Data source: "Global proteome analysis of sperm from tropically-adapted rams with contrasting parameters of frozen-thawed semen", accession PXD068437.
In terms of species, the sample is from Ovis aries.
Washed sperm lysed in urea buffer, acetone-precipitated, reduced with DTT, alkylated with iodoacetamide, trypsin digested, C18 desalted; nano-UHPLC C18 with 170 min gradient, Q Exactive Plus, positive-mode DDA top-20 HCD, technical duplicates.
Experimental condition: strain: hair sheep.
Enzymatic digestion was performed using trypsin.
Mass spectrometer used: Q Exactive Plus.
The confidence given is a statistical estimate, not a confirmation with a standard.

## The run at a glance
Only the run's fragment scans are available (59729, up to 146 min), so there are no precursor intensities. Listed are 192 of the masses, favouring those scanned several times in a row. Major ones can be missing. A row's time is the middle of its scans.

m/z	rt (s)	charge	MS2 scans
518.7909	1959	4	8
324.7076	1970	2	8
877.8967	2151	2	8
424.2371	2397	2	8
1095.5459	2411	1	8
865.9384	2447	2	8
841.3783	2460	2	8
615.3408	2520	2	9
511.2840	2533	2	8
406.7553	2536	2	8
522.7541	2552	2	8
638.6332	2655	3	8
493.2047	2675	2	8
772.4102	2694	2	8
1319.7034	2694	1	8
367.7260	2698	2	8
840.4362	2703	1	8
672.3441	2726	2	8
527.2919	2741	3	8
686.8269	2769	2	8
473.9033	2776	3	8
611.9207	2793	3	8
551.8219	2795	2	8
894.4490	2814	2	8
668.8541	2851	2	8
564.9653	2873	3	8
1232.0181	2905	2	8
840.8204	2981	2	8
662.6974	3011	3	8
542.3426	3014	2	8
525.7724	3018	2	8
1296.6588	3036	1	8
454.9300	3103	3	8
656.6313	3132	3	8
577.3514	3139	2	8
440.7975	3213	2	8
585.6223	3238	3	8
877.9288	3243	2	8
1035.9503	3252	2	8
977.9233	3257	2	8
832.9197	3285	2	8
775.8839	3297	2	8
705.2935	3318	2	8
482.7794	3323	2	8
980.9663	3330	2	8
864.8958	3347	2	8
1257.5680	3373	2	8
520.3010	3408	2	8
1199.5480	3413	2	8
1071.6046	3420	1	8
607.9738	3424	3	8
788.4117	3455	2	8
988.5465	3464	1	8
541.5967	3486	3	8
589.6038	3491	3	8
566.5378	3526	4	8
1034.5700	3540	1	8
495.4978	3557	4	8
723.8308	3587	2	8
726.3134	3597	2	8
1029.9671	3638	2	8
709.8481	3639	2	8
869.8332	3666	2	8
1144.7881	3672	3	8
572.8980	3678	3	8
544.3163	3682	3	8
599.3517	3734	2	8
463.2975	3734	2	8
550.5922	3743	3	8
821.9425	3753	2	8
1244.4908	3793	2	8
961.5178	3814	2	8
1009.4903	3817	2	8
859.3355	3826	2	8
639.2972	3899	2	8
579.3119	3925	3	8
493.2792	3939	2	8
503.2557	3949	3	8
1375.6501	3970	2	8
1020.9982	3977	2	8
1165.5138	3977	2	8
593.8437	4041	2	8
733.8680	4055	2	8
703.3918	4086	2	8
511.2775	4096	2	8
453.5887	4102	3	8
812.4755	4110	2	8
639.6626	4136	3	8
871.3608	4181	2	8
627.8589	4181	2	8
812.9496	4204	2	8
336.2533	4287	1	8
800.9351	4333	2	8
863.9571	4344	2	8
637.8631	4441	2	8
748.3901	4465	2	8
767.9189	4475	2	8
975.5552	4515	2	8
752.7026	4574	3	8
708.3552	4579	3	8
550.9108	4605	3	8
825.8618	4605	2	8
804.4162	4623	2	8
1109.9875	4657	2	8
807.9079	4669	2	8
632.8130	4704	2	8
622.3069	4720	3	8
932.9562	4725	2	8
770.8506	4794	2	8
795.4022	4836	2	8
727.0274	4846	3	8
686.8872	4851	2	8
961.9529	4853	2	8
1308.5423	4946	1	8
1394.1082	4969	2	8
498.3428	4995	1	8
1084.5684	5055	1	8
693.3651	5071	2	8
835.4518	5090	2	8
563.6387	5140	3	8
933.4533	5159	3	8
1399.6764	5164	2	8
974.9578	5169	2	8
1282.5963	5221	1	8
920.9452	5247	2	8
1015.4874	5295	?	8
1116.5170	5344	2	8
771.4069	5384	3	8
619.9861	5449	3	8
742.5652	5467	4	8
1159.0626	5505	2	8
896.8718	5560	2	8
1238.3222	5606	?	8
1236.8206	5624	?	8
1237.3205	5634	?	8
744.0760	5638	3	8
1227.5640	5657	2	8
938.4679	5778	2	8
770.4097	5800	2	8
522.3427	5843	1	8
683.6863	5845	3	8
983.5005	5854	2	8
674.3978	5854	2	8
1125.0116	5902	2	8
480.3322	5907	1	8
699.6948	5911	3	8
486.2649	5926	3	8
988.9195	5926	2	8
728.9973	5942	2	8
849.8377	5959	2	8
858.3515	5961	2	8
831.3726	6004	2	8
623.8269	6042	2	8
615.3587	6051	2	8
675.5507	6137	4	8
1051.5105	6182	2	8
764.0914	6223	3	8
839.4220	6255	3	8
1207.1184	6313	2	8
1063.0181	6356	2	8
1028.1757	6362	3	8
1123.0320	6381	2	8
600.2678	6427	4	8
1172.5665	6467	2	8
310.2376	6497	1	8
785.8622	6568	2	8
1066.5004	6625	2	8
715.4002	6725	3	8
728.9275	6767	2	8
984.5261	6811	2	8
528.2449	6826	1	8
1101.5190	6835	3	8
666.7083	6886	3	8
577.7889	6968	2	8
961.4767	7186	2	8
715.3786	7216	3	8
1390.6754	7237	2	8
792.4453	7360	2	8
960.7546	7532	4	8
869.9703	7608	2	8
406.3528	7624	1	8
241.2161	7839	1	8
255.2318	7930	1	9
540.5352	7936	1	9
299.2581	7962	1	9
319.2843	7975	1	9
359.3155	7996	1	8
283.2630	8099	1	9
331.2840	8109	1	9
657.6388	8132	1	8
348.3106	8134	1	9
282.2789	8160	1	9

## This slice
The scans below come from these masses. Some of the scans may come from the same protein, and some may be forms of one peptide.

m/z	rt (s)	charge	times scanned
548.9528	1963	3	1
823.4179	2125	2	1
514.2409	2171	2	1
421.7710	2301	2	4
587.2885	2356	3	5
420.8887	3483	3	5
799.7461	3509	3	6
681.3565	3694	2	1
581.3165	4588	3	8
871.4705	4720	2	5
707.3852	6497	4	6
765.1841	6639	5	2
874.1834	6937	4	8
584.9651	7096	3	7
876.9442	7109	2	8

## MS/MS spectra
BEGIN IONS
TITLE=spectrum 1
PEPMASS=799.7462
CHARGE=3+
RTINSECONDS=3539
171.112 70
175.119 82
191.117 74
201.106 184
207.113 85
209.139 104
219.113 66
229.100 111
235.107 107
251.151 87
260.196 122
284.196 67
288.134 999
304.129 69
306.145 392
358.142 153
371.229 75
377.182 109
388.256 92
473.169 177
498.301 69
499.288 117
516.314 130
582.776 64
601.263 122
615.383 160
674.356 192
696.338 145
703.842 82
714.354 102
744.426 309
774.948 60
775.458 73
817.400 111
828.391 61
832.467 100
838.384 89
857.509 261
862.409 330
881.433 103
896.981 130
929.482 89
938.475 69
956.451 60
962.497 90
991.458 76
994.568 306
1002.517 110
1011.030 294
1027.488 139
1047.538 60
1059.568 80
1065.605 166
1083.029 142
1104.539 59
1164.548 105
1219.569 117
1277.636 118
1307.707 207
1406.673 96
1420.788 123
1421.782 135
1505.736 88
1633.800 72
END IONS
Annotation:
* 191.117 = internal FA-28
* 201.106 = internal PM-28
* 207.113 = internal SF-28
* 219.113 = internal FA
* 229.100 = internal PM
* 235.107 = internal SF
* 251.151 = internal HI
* 260.196 = y2
* 288.134 = b3-18
* 306.145 = b3
* 358.142 = internal PME
* 371.229 = y3-17
* 377.182 = b4
* 388.256 = y3
* 473.169 = internal PMED
* 498.301 = y4-18
* 499.288 = y4-17
* 516.314 = y4
* 601.263 = internal PMEDK
* 615.383 = y5
* 714.354 = internal PMEDKL
* 744.426 = y6
* 774.948 = y13^2
* 832.467 = y14^2
* 857.509 = y7
* 896.981 = y15^2
* 962.497 = y16^2
* 994.568 = y8
* 1002.517 = y17-17^2
* 1011.030 = y17^2
* 1065.605 = y9
* 1307.707 = y11
* 1420.788 = y12
* 1421.782 = y12 iso1
Call: ASFAPMEDKLNQAHIEVQQLK
Assignment confidence: 0.99
Source protein: Outer dense fiber of sperm tails 2 (ODF2, A0AC11E7G9)

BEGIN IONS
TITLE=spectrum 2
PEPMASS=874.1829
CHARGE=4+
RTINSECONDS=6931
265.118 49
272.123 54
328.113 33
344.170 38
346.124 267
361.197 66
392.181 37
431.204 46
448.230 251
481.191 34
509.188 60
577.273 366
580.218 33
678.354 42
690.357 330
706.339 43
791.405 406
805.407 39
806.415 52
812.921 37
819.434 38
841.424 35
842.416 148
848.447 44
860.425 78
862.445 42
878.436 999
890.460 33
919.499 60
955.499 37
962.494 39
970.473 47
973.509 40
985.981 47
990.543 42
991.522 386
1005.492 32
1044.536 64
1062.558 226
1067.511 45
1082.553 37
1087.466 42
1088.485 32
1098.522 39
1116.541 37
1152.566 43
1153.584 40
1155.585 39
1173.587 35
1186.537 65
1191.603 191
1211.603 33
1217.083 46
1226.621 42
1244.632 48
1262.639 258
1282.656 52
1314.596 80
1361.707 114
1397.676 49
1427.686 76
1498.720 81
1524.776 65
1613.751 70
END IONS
Annotation:
* 272.123 = internal AEA
* 328.113 = b3-18
* 344.170 = y2-17
* 346.124 = b3
* 361.197 = y2
* 392.181 = internal DLY
* 431.204 = y3-17
* 448.230 = y3
* 481.191 = a4
* 509.188 = b4
* 577.273 = y4
* 580.218 = b5
* 690.357 = y5
* 791.405 = y6
* 819.434 = y14^2
* 860.425 = y7-18
* 878.436 = y7
* 973.509 = y8-18
* 991.522 = y8
* 1044.536 = y9-18
* 1062.558 = y9
* 1087.466 = b9
* 1116.541 = b19^2
* 1173.587 = y10-18
* 1186.537 = b10
* 1191.603 = y10
* 1244.632 = y11-18
* 1262.639 = y11
* 1314.596 = b11
* 1361.707 = y12
* 1427.686 = b12
* 1498.720 = b13
* 1524.776 = y13
* 1613.751 = b14
Call: SEEYAEQLHVQLADKDLYVAEALSTLESWR
Assignment confidence: 0.99
Source protein: Outer dense fiber of sperm tails 2 (ODF2, A0AC11E7G9)

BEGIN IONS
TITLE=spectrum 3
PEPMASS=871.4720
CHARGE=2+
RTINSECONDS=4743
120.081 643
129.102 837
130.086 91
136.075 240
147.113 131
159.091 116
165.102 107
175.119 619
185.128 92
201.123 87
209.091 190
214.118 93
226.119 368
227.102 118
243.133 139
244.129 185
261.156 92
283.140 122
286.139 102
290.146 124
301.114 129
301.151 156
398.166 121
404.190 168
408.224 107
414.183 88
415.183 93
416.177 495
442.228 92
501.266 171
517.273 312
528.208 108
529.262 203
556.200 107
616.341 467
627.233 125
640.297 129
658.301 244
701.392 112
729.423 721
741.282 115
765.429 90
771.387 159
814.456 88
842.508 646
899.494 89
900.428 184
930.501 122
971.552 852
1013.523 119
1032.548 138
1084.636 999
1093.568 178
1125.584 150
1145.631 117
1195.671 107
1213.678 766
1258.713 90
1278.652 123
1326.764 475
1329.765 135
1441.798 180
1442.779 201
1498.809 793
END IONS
Annotation:
* 175.119 = y1
* 226.119 = b2-18
* 227.102 = b2-17
* 243.133 = internal LE
* 244.129 = b2
* 283.140 = b3-18
* 286.139 = internal GDL
* 290.146 = y2
* 301.151 = b3
* 398.166 = b4-18
* 404.190 = y3
* 415.183 = internal GDLE
* 416.177 = b4
* 442.228 = internal VLND
* 501.266 = a5
* 517.273 = y4
* 529.262 = b5
* 616.341 = y5
* 640.297 = b6-18
* 658.301 = b6
* 729.423 = y6
* 771.387 = b7
* 842.508 = y7
* 900.428 = b8
* 971.552 = y8
* 1013.523 = b9
* 1084.636 = y9
* 1195.671 = y10-18
* 1213.678 = y10
* 1326.764 = y11
* 1441.798 = y12
* 1498.809 = y13
Call: DKGDLELEIIVLNDR
Assignment confidence: 0.99
Source protein: Outer dense fiber of sperm tails 2 (ODF2, A0AC11E7G9)

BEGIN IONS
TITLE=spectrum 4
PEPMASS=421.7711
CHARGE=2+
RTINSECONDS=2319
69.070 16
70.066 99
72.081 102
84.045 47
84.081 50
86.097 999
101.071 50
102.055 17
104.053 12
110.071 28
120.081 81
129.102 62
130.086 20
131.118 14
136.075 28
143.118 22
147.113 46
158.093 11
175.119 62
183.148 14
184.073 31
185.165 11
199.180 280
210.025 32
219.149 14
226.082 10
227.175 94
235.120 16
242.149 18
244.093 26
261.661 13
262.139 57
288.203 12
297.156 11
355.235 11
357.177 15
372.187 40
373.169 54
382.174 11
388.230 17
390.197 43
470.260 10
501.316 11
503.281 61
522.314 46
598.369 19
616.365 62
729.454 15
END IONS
Annotation:
* 84.045 = Imm-Q-17
* 84.081 = Imm-K-17
* 86.097 = Imm-L/I
* 101.071 = Imm-Q
* 129.102 = y1-18
* 130.086 = y1-17
* 147.113 = y1
* 199.180 = a2
* 227.175 = b2
* 242.149 = internal LQ
* 244.093 = internal QD
* 262.139 = y2
* 355.235 = internal LLQ
* 357.177 = internal LQD
* 372.187 = y3-18
* 373.169 = y3-17
* 390.197 = y3
* 470.260 = internal LLQD
* 503.281 = y4
* 616.365 = y5
* 729.454 = y6
Call: LLLLQDK
Assignment confidence: 0.99
Source protein: Outer dense fiber of sperm tails 2 (ODF2, A0AC11E7G9)

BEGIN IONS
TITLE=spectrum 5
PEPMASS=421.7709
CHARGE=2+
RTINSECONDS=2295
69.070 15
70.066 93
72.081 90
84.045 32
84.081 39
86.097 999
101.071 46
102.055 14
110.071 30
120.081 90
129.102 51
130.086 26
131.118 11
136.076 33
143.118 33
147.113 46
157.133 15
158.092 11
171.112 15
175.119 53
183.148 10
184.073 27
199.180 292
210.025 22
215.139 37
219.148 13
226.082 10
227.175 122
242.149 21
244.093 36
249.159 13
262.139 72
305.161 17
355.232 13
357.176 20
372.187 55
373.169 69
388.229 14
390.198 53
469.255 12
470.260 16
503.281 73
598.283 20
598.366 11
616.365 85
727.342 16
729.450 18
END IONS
The same precursor as scan 4 and at about the same time. Shared peaks include that scan's b2, y1, y2, y3, y4, y5 and y6.
Annotation:
* 84.045 = Imm-Q-17
* 84.081 = Imm-K-17
* 86.097 = Imm-L/I
* 101.071 = Imm-Q
* 129.102 = y1-18
* 130.086 = y1-17
* 147.113 = y1
* 199.180 = a2
* 227.175 = b2
* 242.149 = internal LQ
* 244.093 = internal QD
* 262.139 = y2
* 355.232 = internal LLQ
* 357.176 = internal LQD
* 372.187 = y3-18
* 373.169 = y3-17
* 390.198 = y3
* 470.260 = internal LLQD
* 503.281 = y4
* 616.365 = y5
* 729.450 = y6
Call: LLLLQDK
Assignment confidence: 0.99
Source protein: Outer dense fiber of sperm tails 2 (ODF2, A0AC11E7G9)

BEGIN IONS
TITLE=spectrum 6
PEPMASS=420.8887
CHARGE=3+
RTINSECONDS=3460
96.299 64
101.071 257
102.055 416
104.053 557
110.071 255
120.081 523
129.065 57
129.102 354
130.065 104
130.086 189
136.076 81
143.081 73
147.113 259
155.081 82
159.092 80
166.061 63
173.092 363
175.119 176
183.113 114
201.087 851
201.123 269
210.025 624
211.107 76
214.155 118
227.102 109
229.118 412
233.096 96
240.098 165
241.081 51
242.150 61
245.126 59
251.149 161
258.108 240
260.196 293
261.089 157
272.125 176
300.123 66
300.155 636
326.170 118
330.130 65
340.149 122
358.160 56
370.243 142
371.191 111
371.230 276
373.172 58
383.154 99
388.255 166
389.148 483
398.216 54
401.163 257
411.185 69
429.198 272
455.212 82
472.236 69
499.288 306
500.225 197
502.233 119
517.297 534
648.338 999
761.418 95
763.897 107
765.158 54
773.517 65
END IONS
Annotation:
* 101.071 = Imm-Q
* 102.055 = Imm-E
* 104.053 = Imm-M
* 129.102 = y1-18
* 130.086 = y1-17
* 147.113 = y1
* 173.092 = a2
* 201.087 = b2
* 201.123 = internal EV-28
* 211.107 = internal EV-18
* 214.155 = internal QL-28
* 229.118 = internal EV
* 233.096 = internal ME-28
* 240.098 = internal EQ-18
* 242.150 = internal QL
* 258.108 = internal EQ
* 260.196 = y2
* 261.089 = internal ME
* 300.155 = b3
* 340.149 = internal EVE-18
* 358.160 = internal EVE
* 370.243 = y3-18
* 371.191 = internal EQL
* 371.230 = y3-17
* 388.255 = y3
* 389.148 = internal MEQ
* 411.185 = b4-18
* 429.198 = b4
* 499.288 = y4-18
* 502.233 = internal IMEQ
* 517.297 = y4
* 648.338 = y5
* 761.418 = y6
Call: AEVEAIMEQLK
Assignment confidence: 0.99
Source protein: Outer dense fiber of sperm tails 2 (ODF2, A0AC11E7G9)

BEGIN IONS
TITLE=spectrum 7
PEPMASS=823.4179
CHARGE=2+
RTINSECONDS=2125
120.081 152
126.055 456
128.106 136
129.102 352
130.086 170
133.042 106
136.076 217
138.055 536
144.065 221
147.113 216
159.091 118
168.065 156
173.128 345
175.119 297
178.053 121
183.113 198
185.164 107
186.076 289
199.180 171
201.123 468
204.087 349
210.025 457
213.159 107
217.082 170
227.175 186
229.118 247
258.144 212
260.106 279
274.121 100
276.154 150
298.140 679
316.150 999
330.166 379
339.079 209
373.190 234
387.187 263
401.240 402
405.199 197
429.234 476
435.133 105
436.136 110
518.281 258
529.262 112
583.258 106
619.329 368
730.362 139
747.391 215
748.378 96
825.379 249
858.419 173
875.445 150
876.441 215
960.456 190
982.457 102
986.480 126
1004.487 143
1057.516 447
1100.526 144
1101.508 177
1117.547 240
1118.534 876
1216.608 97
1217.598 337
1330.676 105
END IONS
Annotation:
* 129.102 = y1-18
* 130.086 = y1-17
* 147.113 = y1
* 173.128 = a2
* 183.113 = b2-18
* 185.164 = internal LV-28
* 201.123 = b2
* 213.159 = internal LV
* 217.082 = internal TD
* 229.118 = internal DL
* 258.144 = y2-18
* 276.154 = y2
* 298.140 = b3-18
* 316.150 = b3
* 330.166 = internal TDL
* 387.187 = y3-18
* 401.240 = a4
* 405.199 = y3
* 429.234 = b4
* 518.281 = y4
* 619.329 = y5
* 730.362 = y6-17
* 747.391 = y6
* 858.419 = y7-17
* 875.445 = y7
* 986.480 = y8-18
* 1004.487 = y8
* 1100.526 = y9-18
* 1101.508 = y9-17
* 1118.534 = y9
* 1217.598 = y10
* 1330.676 = y11
Call: VTDLVNQ(+0.98)QQTLEEK
Assignment confidence: 0.80
Alternative assignments: VTDLVN(+0.98)QQQTLEEK (0.15)
Source protein: Outer dense fiber of sperm tails 2 (ODF2, A0AC11E7G9)

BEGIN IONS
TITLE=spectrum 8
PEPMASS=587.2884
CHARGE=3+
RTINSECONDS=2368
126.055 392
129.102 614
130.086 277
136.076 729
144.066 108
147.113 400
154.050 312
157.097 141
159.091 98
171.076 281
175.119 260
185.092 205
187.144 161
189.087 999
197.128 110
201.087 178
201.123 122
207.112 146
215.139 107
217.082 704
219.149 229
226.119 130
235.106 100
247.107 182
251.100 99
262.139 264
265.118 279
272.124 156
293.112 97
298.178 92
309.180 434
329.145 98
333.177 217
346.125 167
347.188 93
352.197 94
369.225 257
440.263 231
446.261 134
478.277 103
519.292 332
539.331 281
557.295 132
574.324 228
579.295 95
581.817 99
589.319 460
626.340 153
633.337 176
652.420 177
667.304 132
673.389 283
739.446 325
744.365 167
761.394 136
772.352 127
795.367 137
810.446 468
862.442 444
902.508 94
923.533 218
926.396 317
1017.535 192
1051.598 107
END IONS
Annotation:
* 129.102 = y1-18
* 130.086 = y1-17
* 136.076 = Imm-Y
* 147.113 = y1
* 189.087 = a2
* 217.082 = b2
* 262.139 = y2
* 329.145 = internal AEQ
* 333.177 = y3
* 346.125 = b3
* 446.261 = y4
* 478.277 = internal QLHV
* 557.295 = y5-17
* 574.324 = y5
* 581.817 = y10-18^2
* 626.340 = y11^2
* 673.389 = y6
* 810.446 = y7
* 923.533 = y8
* 1051.598 = y9
Call: SEEYAEQLHVQLADK
Assignment confidence: 0.99
Source protein: Outer dense fiber of sperm tails 2 (ODF2, A0AC11E7G9)

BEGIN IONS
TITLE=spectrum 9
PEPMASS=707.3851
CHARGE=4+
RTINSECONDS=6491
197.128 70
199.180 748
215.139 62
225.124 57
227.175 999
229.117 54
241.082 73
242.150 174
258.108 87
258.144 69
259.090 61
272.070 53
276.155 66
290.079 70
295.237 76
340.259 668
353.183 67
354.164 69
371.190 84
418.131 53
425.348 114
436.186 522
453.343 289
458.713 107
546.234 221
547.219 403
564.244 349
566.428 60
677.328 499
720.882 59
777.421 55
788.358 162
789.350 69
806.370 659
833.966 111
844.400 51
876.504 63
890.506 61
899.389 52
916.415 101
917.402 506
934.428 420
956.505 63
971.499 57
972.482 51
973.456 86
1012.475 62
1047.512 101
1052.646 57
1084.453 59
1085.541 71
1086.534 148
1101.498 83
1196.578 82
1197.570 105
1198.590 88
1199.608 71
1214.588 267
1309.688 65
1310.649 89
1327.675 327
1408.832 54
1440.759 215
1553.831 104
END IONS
Annotation:
* 199.180 = a2
* 227.175 = b2
* 229.117 = internal EV
* 241.082 = internal EE-18
* 242.150 = internal LQ
* 258.108 = internal QE
* 258.144 = y2-18
* 259.090 = internal EE
* 272.070 = internal C(+57.02)E-18
* 276.155 = y2
* 290.079 = internal C(+57.02)E
* 340.259 = b3
* 353.183 = internal LQE-18
* 371.190 = internal LQE
* 425.348 = a4
* 436.186 = y3
* 453.343 = b4
* 458.713 = y7-18^2
* 546.234 = y4-18
* 547.219 = y4-17
* 564.244 = y4
* 566.428 = b5
* 677.328 = y5
* 788.358 = y6-18
* 789.350 = y6-17
* 806.370 = y6
* 833.966 = b14^2
* 890.506 = b15^2
* 916.415 = y7-18
* 917.402 = y7-17
* 934.428 = y7
* 1047.512 = y8
* 1408.832 = b12
Call: LLLLLQDKDKEVEELLQEIQC(+57.02)EK
Assignment confidence: 0.99
Source protein: Outer dense fiber of sperm tails 2 (ODF2, A0AC11E7G9)

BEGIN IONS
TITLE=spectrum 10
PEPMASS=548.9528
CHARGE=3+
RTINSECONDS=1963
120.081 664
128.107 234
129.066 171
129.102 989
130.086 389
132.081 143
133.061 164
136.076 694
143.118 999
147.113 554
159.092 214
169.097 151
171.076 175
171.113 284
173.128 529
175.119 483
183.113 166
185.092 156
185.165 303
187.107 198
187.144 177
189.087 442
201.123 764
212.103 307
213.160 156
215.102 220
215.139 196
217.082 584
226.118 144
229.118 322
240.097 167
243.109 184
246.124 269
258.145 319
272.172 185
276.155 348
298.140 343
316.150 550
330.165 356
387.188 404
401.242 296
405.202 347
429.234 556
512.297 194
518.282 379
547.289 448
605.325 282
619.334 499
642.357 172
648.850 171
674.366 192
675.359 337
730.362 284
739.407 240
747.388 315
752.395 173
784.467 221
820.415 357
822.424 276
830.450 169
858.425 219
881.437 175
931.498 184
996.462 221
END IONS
Annotation:
* 129.102 = y1-18
* 130.086 = y1-17
* 147.113 = y1
* 173.128 = a2
* 183.113 = b2-18
* 201.123 = b2
* 258.145 = y2-18
* 276.155 = y2
* 298.140 = b3-18
* 316.150 = b3
* 330.165 = internal TDL
* 387.188 = y3-18
* 401.242 = a4
* 405.202 = y3
* 429.234 = b4
* 518.282 = y4
* 619.334 = y5
* 730.362 = y6-17
* 747.388 = y6
* 752.395 = b7-18
* 858.425 = y7-17
* 881.437 = b8-17
Call: VTDLVNQQQTLEEK
Assignment confidence: 0.99
Source protein: Outer dense fiber of sperm tails 2 (ODF2, A0AC11E7G9)

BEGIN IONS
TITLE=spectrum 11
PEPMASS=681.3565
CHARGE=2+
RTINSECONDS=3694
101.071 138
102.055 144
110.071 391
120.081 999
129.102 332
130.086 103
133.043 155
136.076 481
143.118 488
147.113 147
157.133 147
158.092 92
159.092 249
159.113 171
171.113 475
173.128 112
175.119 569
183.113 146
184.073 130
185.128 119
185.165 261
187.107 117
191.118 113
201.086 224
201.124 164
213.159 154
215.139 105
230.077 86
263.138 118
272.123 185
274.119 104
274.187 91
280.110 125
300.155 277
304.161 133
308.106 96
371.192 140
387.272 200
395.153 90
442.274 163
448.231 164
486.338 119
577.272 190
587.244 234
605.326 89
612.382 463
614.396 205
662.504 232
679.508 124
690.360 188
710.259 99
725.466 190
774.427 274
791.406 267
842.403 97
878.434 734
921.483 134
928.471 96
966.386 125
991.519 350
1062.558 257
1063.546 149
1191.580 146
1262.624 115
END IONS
Against scan 2, this peptide measures about 2132.00 Da lighter. Recurring here: scan 2's y3, y4, y5, y6, y7, y8 and y9.
Annotation:
* 102.055 = Imm-E
* 143.118 = a2
* 158.092 = y1-17
* 159.092 = Imm-W
* 171.113 = b2
* 175.119 = y1
* 272.123 = internal AEA
* 300.155 = b3
* 371.192 = b4
* 448.231 = y3
* 577.272 = y4
* 690.360 = y5
* 791.406 = y6
* 878.434 = y7
* 991.519 = y8
* 1062.558 = y9
Call: VAEALSTLESWR
Assignment confidence: 0.99
Source protein: Outer dense fiber of sperm tails 2 (ODF2, A0AC11E7G9)

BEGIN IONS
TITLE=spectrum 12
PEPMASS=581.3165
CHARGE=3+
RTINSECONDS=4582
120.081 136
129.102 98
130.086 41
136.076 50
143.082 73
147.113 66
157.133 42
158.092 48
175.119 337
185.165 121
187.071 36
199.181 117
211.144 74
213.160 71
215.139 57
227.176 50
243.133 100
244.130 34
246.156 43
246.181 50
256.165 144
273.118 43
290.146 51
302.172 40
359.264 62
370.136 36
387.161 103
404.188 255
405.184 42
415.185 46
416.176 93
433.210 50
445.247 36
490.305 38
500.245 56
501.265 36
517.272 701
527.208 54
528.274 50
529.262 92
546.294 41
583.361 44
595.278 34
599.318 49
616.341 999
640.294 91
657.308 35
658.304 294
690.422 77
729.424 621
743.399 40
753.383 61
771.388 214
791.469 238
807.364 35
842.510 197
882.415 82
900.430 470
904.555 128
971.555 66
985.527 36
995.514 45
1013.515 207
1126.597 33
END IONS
The same neutral mass as scan 3, in a different charge state, but 3 min earlier. Recurring here: scan 3's y1, y2, y3, y4, y5, y6, y7 and y8.
Annotation:
* 158.092 = y1-17
* 175.119 = y1
* 185.165 = internal IV-28
* 199.181 = internal II-28
* 213.160 = internal IV
* 215.139 = internal LE-28
* 227.176 = internal II
* 243.133 = internal LE
* 244.130 = b2
* 273.118 = y2-17
* 290.146 = y2
* 387.161 = y3-17
* 404.188 = y3
* 415.185 = internal GDLE
* 416.176 = b4
* 500.245 = y4-17
* 501.265 = a5
* 517.272 = y4
* 529.262 = b5
* 599.318 = y5-17
* 616.341 = y5
* 640.294 = b6-18
* 658.304 = b6
* 729.424 = y6
* 753.383 = b7-18
* 771.388 = b7
* 842.510 = y7
* 882.415 = b8-18
* 900.430 = b8
* 971.555 = y8
* 1013.515 = b9
* 1126.597 = b10
Call: DKGDLELEIIVLNDR
Assignment confidence: 0.98
Source protein: Outer dense fiber of sperm tails 2 (ODF2, A0AC11E7G9)

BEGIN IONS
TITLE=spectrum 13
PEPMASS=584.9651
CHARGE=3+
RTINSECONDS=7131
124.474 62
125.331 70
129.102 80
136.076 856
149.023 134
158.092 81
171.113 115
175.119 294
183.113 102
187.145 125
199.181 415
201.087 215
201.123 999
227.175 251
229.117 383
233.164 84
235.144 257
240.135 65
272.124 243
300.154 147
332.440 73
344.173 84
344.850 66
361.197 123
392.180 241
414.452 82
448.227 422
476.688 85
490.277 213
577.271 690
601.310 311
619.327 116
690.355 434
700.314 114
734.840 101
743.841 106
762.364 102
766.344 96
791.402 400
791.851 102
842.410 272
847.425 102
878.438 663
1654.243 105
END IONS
Against scan 11, the neutral mass is about 391.18 Da heavier. Recurring here: that scan's y1, y3, y4, y5, y6 and y7. Shifted by that mass: that scan's b4 to 762.364 (b7 here).
Annotation:
* 136.076 = Imm-Y
* 158.092 = y1-17
* 171.113 = internal VA
* 175.119 = y1
* 201.087 = internal AE
* 201.123 = a2
* 229.117 = b2
* 272.124 = internal AEA
* 300.154 = internal VAE
* 344.173 = y2-17
* 361.197 = y2
* 392.180 = b3
* 448.227 = y3
* 577.271 = y4
* 690.355 = y5
* 762.364 = b7
* 791.402 = y6
* 878.438 = y7
Call: DLYVAEALSTLESWR
Assignment confidence: 0.99
Source protein: Outer dense fiber of sperm tails 2 (ODF2, A0AC11E7G9)

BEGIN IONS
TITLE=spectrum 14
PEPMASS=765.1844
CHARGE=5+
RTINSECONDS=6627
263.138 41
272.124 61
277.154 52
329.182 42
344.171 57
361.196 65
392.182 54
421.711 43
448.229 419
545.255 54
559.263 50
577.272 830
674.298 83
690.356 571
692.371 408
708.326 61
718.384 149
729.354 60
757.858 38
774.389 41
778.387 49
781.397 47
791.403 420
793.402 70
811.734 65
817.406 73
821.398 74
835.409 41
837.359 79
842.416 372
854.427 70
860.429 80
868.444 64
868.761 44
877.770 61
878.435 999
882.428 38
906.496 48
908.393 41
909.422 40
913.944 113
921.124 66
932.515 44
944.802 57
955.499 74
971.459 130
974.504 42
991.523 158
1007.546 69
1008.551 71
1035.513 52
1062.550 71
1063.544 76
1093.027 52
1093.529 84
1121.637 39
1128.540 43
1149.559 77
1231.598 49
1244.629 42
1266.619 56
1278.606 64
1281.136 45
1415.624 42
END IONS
Compared with scan 2, the neutral mass is about 328.18 Da heavier. Recurring here: scan 2's y2, y3, y4, y5, y6, y7, y8 and y9. Moved by the same mass: scan 2's b3 to 674.298 (b6 here), b4 to 837.359 (b7 here), b5 to 908.393 (b8 here), b9 to 1415.624 (b12 here).
Annotation:
* 263.138 = internal YV
* 272.124 = internal AEA
* 277.154 = internal LY
* 329.182 = b3
* 344.171 = y2-17
* 361.196 = y2
* 392.182 = internal DLY
* 448.229 = y3
* 545.255 = b5
* 559.263 = y4-18
* 577.272 = y4
* 674.298 = b6
* 690.356 = y5
* 708.326 = b12^2
* 757.858 = b13^2
* 774.389 = y6-17
* 791.403 = y6
* 837.359 = b7
* 860.429 = y7-18
* 877.770 = b23^3
* 878.435 = y7
* 908.393 = b8
* 913.944 = b16^2
* 971.459 = b17^2
* 974.504 = y8-17
* 991.523 = y8
* 1035.513 = b18^2
* 1062.550 = y9
* 1063.544 = y9 iso1
* 1093.027 = b19^2
* 1093.529 = b19^2 iso1
* 1149.559 = b20^2
* 1244.629 = y11-18
* 1415.624 = b12
Call: AEKSEEYAEQLHVQLADKDLYVAEALSTLESWR
Assignment confidence: 0.99
Source protein: Outer dense fiber of sperm tails 2 (ODF2, A0AC11E7G9)

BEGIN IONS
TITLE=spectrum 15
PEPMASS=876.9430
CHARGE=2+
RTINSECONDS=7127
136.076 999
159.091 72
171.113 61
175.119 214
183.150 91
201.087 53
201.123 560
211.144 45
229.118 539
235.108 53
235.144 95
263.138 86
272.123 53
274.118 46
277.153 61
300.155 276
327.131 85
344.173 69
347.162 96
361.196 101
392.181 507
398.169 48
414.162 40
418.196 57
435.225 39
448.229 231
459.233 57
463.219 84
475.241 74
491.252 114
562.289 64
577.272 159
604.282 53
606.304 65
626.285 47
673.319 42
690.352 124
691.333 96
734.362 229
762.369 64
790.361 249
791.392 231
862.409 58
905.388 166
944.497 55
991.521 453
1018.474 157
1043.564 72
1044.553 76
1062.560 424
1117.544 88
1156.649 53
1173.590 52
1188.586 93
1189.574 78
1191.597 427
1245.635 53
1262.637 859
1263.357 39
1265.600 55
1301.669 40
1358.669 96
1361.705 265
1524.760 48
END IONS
The same neutral mass as scan 13, at another charge and at about the same time. Recurring here: scan 13's b3, b7, y1, y2, y3, y4, y5 and y6.
Annotation:
* 136.076 = Imm-Y
* 159.091 = Imm-W
* 171.113 = internal VA
* 175.119 = y1
* 201.087 = internal AE
* 201.123 = a2
* 229.118 = b2
* 235.144 = internal YV-28
* 263.138 = internal YV
* 272.123 = internal AEA
* 274.118 = internal SW
* 277.153 = internal LY
* 300.155 = internal VAE
* 344.173 = y2-17
* 361.196 = y2
* 392.181 = b3
* 448.229 = y3
* 463.219 = internal YVAE
* 491.252 = b4
* 562.289 = b5
* 577.272 = y4
* 673.319 = b6-18
* 690.352 = y5
* 691.333 = b6
* 762.369 = b7
* 791.392 = y6
* 991.521 = y8
* 1044.553 = y9-18
* 1062.560 = y9
* 1173.590 = y10-18
* 1191.597 = y10
* 1262.637 = y11
* 1361.705 = y12
* 1524.760 = y13
Call: DLYVAEALSTLESWR
Assignment confidence: 0.99
Source protein: Outer dense fiber of sperm tails 2 (ODF2, A0AC11E7G9)

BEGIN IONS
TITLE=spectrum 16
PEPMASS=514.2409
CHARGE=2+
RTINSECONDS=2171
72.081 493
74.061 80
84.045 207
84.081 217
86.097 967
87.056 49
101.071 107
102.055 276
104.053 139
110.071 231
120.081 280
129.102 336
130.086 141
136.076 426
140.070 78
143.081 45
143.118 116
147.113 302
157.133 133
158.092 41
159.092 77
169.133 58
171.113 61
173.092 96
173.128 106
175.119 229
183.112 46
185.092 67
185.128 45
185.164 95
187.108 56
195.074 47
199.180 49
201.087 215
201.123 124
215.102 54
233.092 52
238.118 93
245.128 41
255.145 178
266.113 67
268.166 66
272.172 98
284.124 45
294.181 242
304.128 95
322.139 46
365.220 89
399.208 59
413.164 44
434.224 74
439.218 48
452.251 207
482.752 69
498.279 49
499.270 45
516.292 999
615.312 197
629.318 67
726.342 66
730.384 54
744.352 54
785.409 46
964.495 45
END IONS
Annotation:
* 74.061 = Imm-T
* 84.045 = a1
* 84.081 = Imm-K-17
* 101.071 = Imm-Q
* 102.055 = Imm-E
* 120.081 = Imm-F
* 129.102 = y1-18
* 130.086 = y1-17
* 136.076 = Imm-Y
* 147.113 = y1
* 185.092 = a2
* 195.074 = b2-18
* 266.113 = b3-18
* 284.124 = b3
* 294.181 = y2
* 304.128 = internal YSA-18
* 322.139 = internal YSA
* 365.220 = y3
* 413.164 = b4
* 452.251 = y4
* 615.312 = y5
* 726.342 = y6-18
* 744.352 = y6
Call: (-17.03)-QTAEYSAFK
Assignment confidence: 0.99
Source protein: Outer dense fiber of sperm tails 2 (ODF2, A0AC11E7G9)

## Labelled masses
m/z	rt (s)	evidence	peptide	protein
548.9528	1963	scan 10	VTDLVNQQQTLEEK	ODF2
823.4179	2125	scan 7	VTDLVNQ(+0.98)QQTLEEK (site uncertain)	ODF2
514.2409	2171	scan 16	(-17.03)-QTAEYSAFK	ODF2
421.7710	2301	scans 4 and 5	LLLLQDK	ODF2
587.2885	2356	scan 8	SEEYAEQLHVQLADK	ODF2
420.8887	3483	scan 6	AEVEAIMEQLK	ODF2
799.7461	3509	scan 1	ASFAPMEDKLNQAHIEVQQLK	ODF2
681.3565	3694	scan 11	VAEALSTLESWR	ODF2
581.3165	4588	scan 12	DKGDLELEIIVLNDR	ODF2
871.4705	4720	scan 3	DKGDLELEIIVLNDR	ODF2
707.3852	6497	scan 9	LLLLLQDKDKEVEELLQEIQC(+57.02)EK	ODF2
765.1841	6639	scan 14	AEKSEEYAEQLHVQLADKDLYVAEALSTLESWR	ODF2
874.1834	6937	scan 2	SEEYAEQLHVQLADKDLYVAEALSTLESWR	ODF2
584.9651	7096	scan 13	DLYVAEALSTLESWR	ODF2
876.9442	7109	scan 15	DLYVAEALSTLESWR	ODF2

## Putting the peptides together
- Scans 1, 2, 3, 4, 5, 6, 7, 8, 9, 10, 11, 12, 13, 14, 15 and 16: 12 peptides of Outer dense fiber of sperm tails 2 (ODF2, A0AC11E7G9). These scans cover residues 390-412, 462-472, 496-528, 537-565, 580-588 and 596-616 of its 912 residues.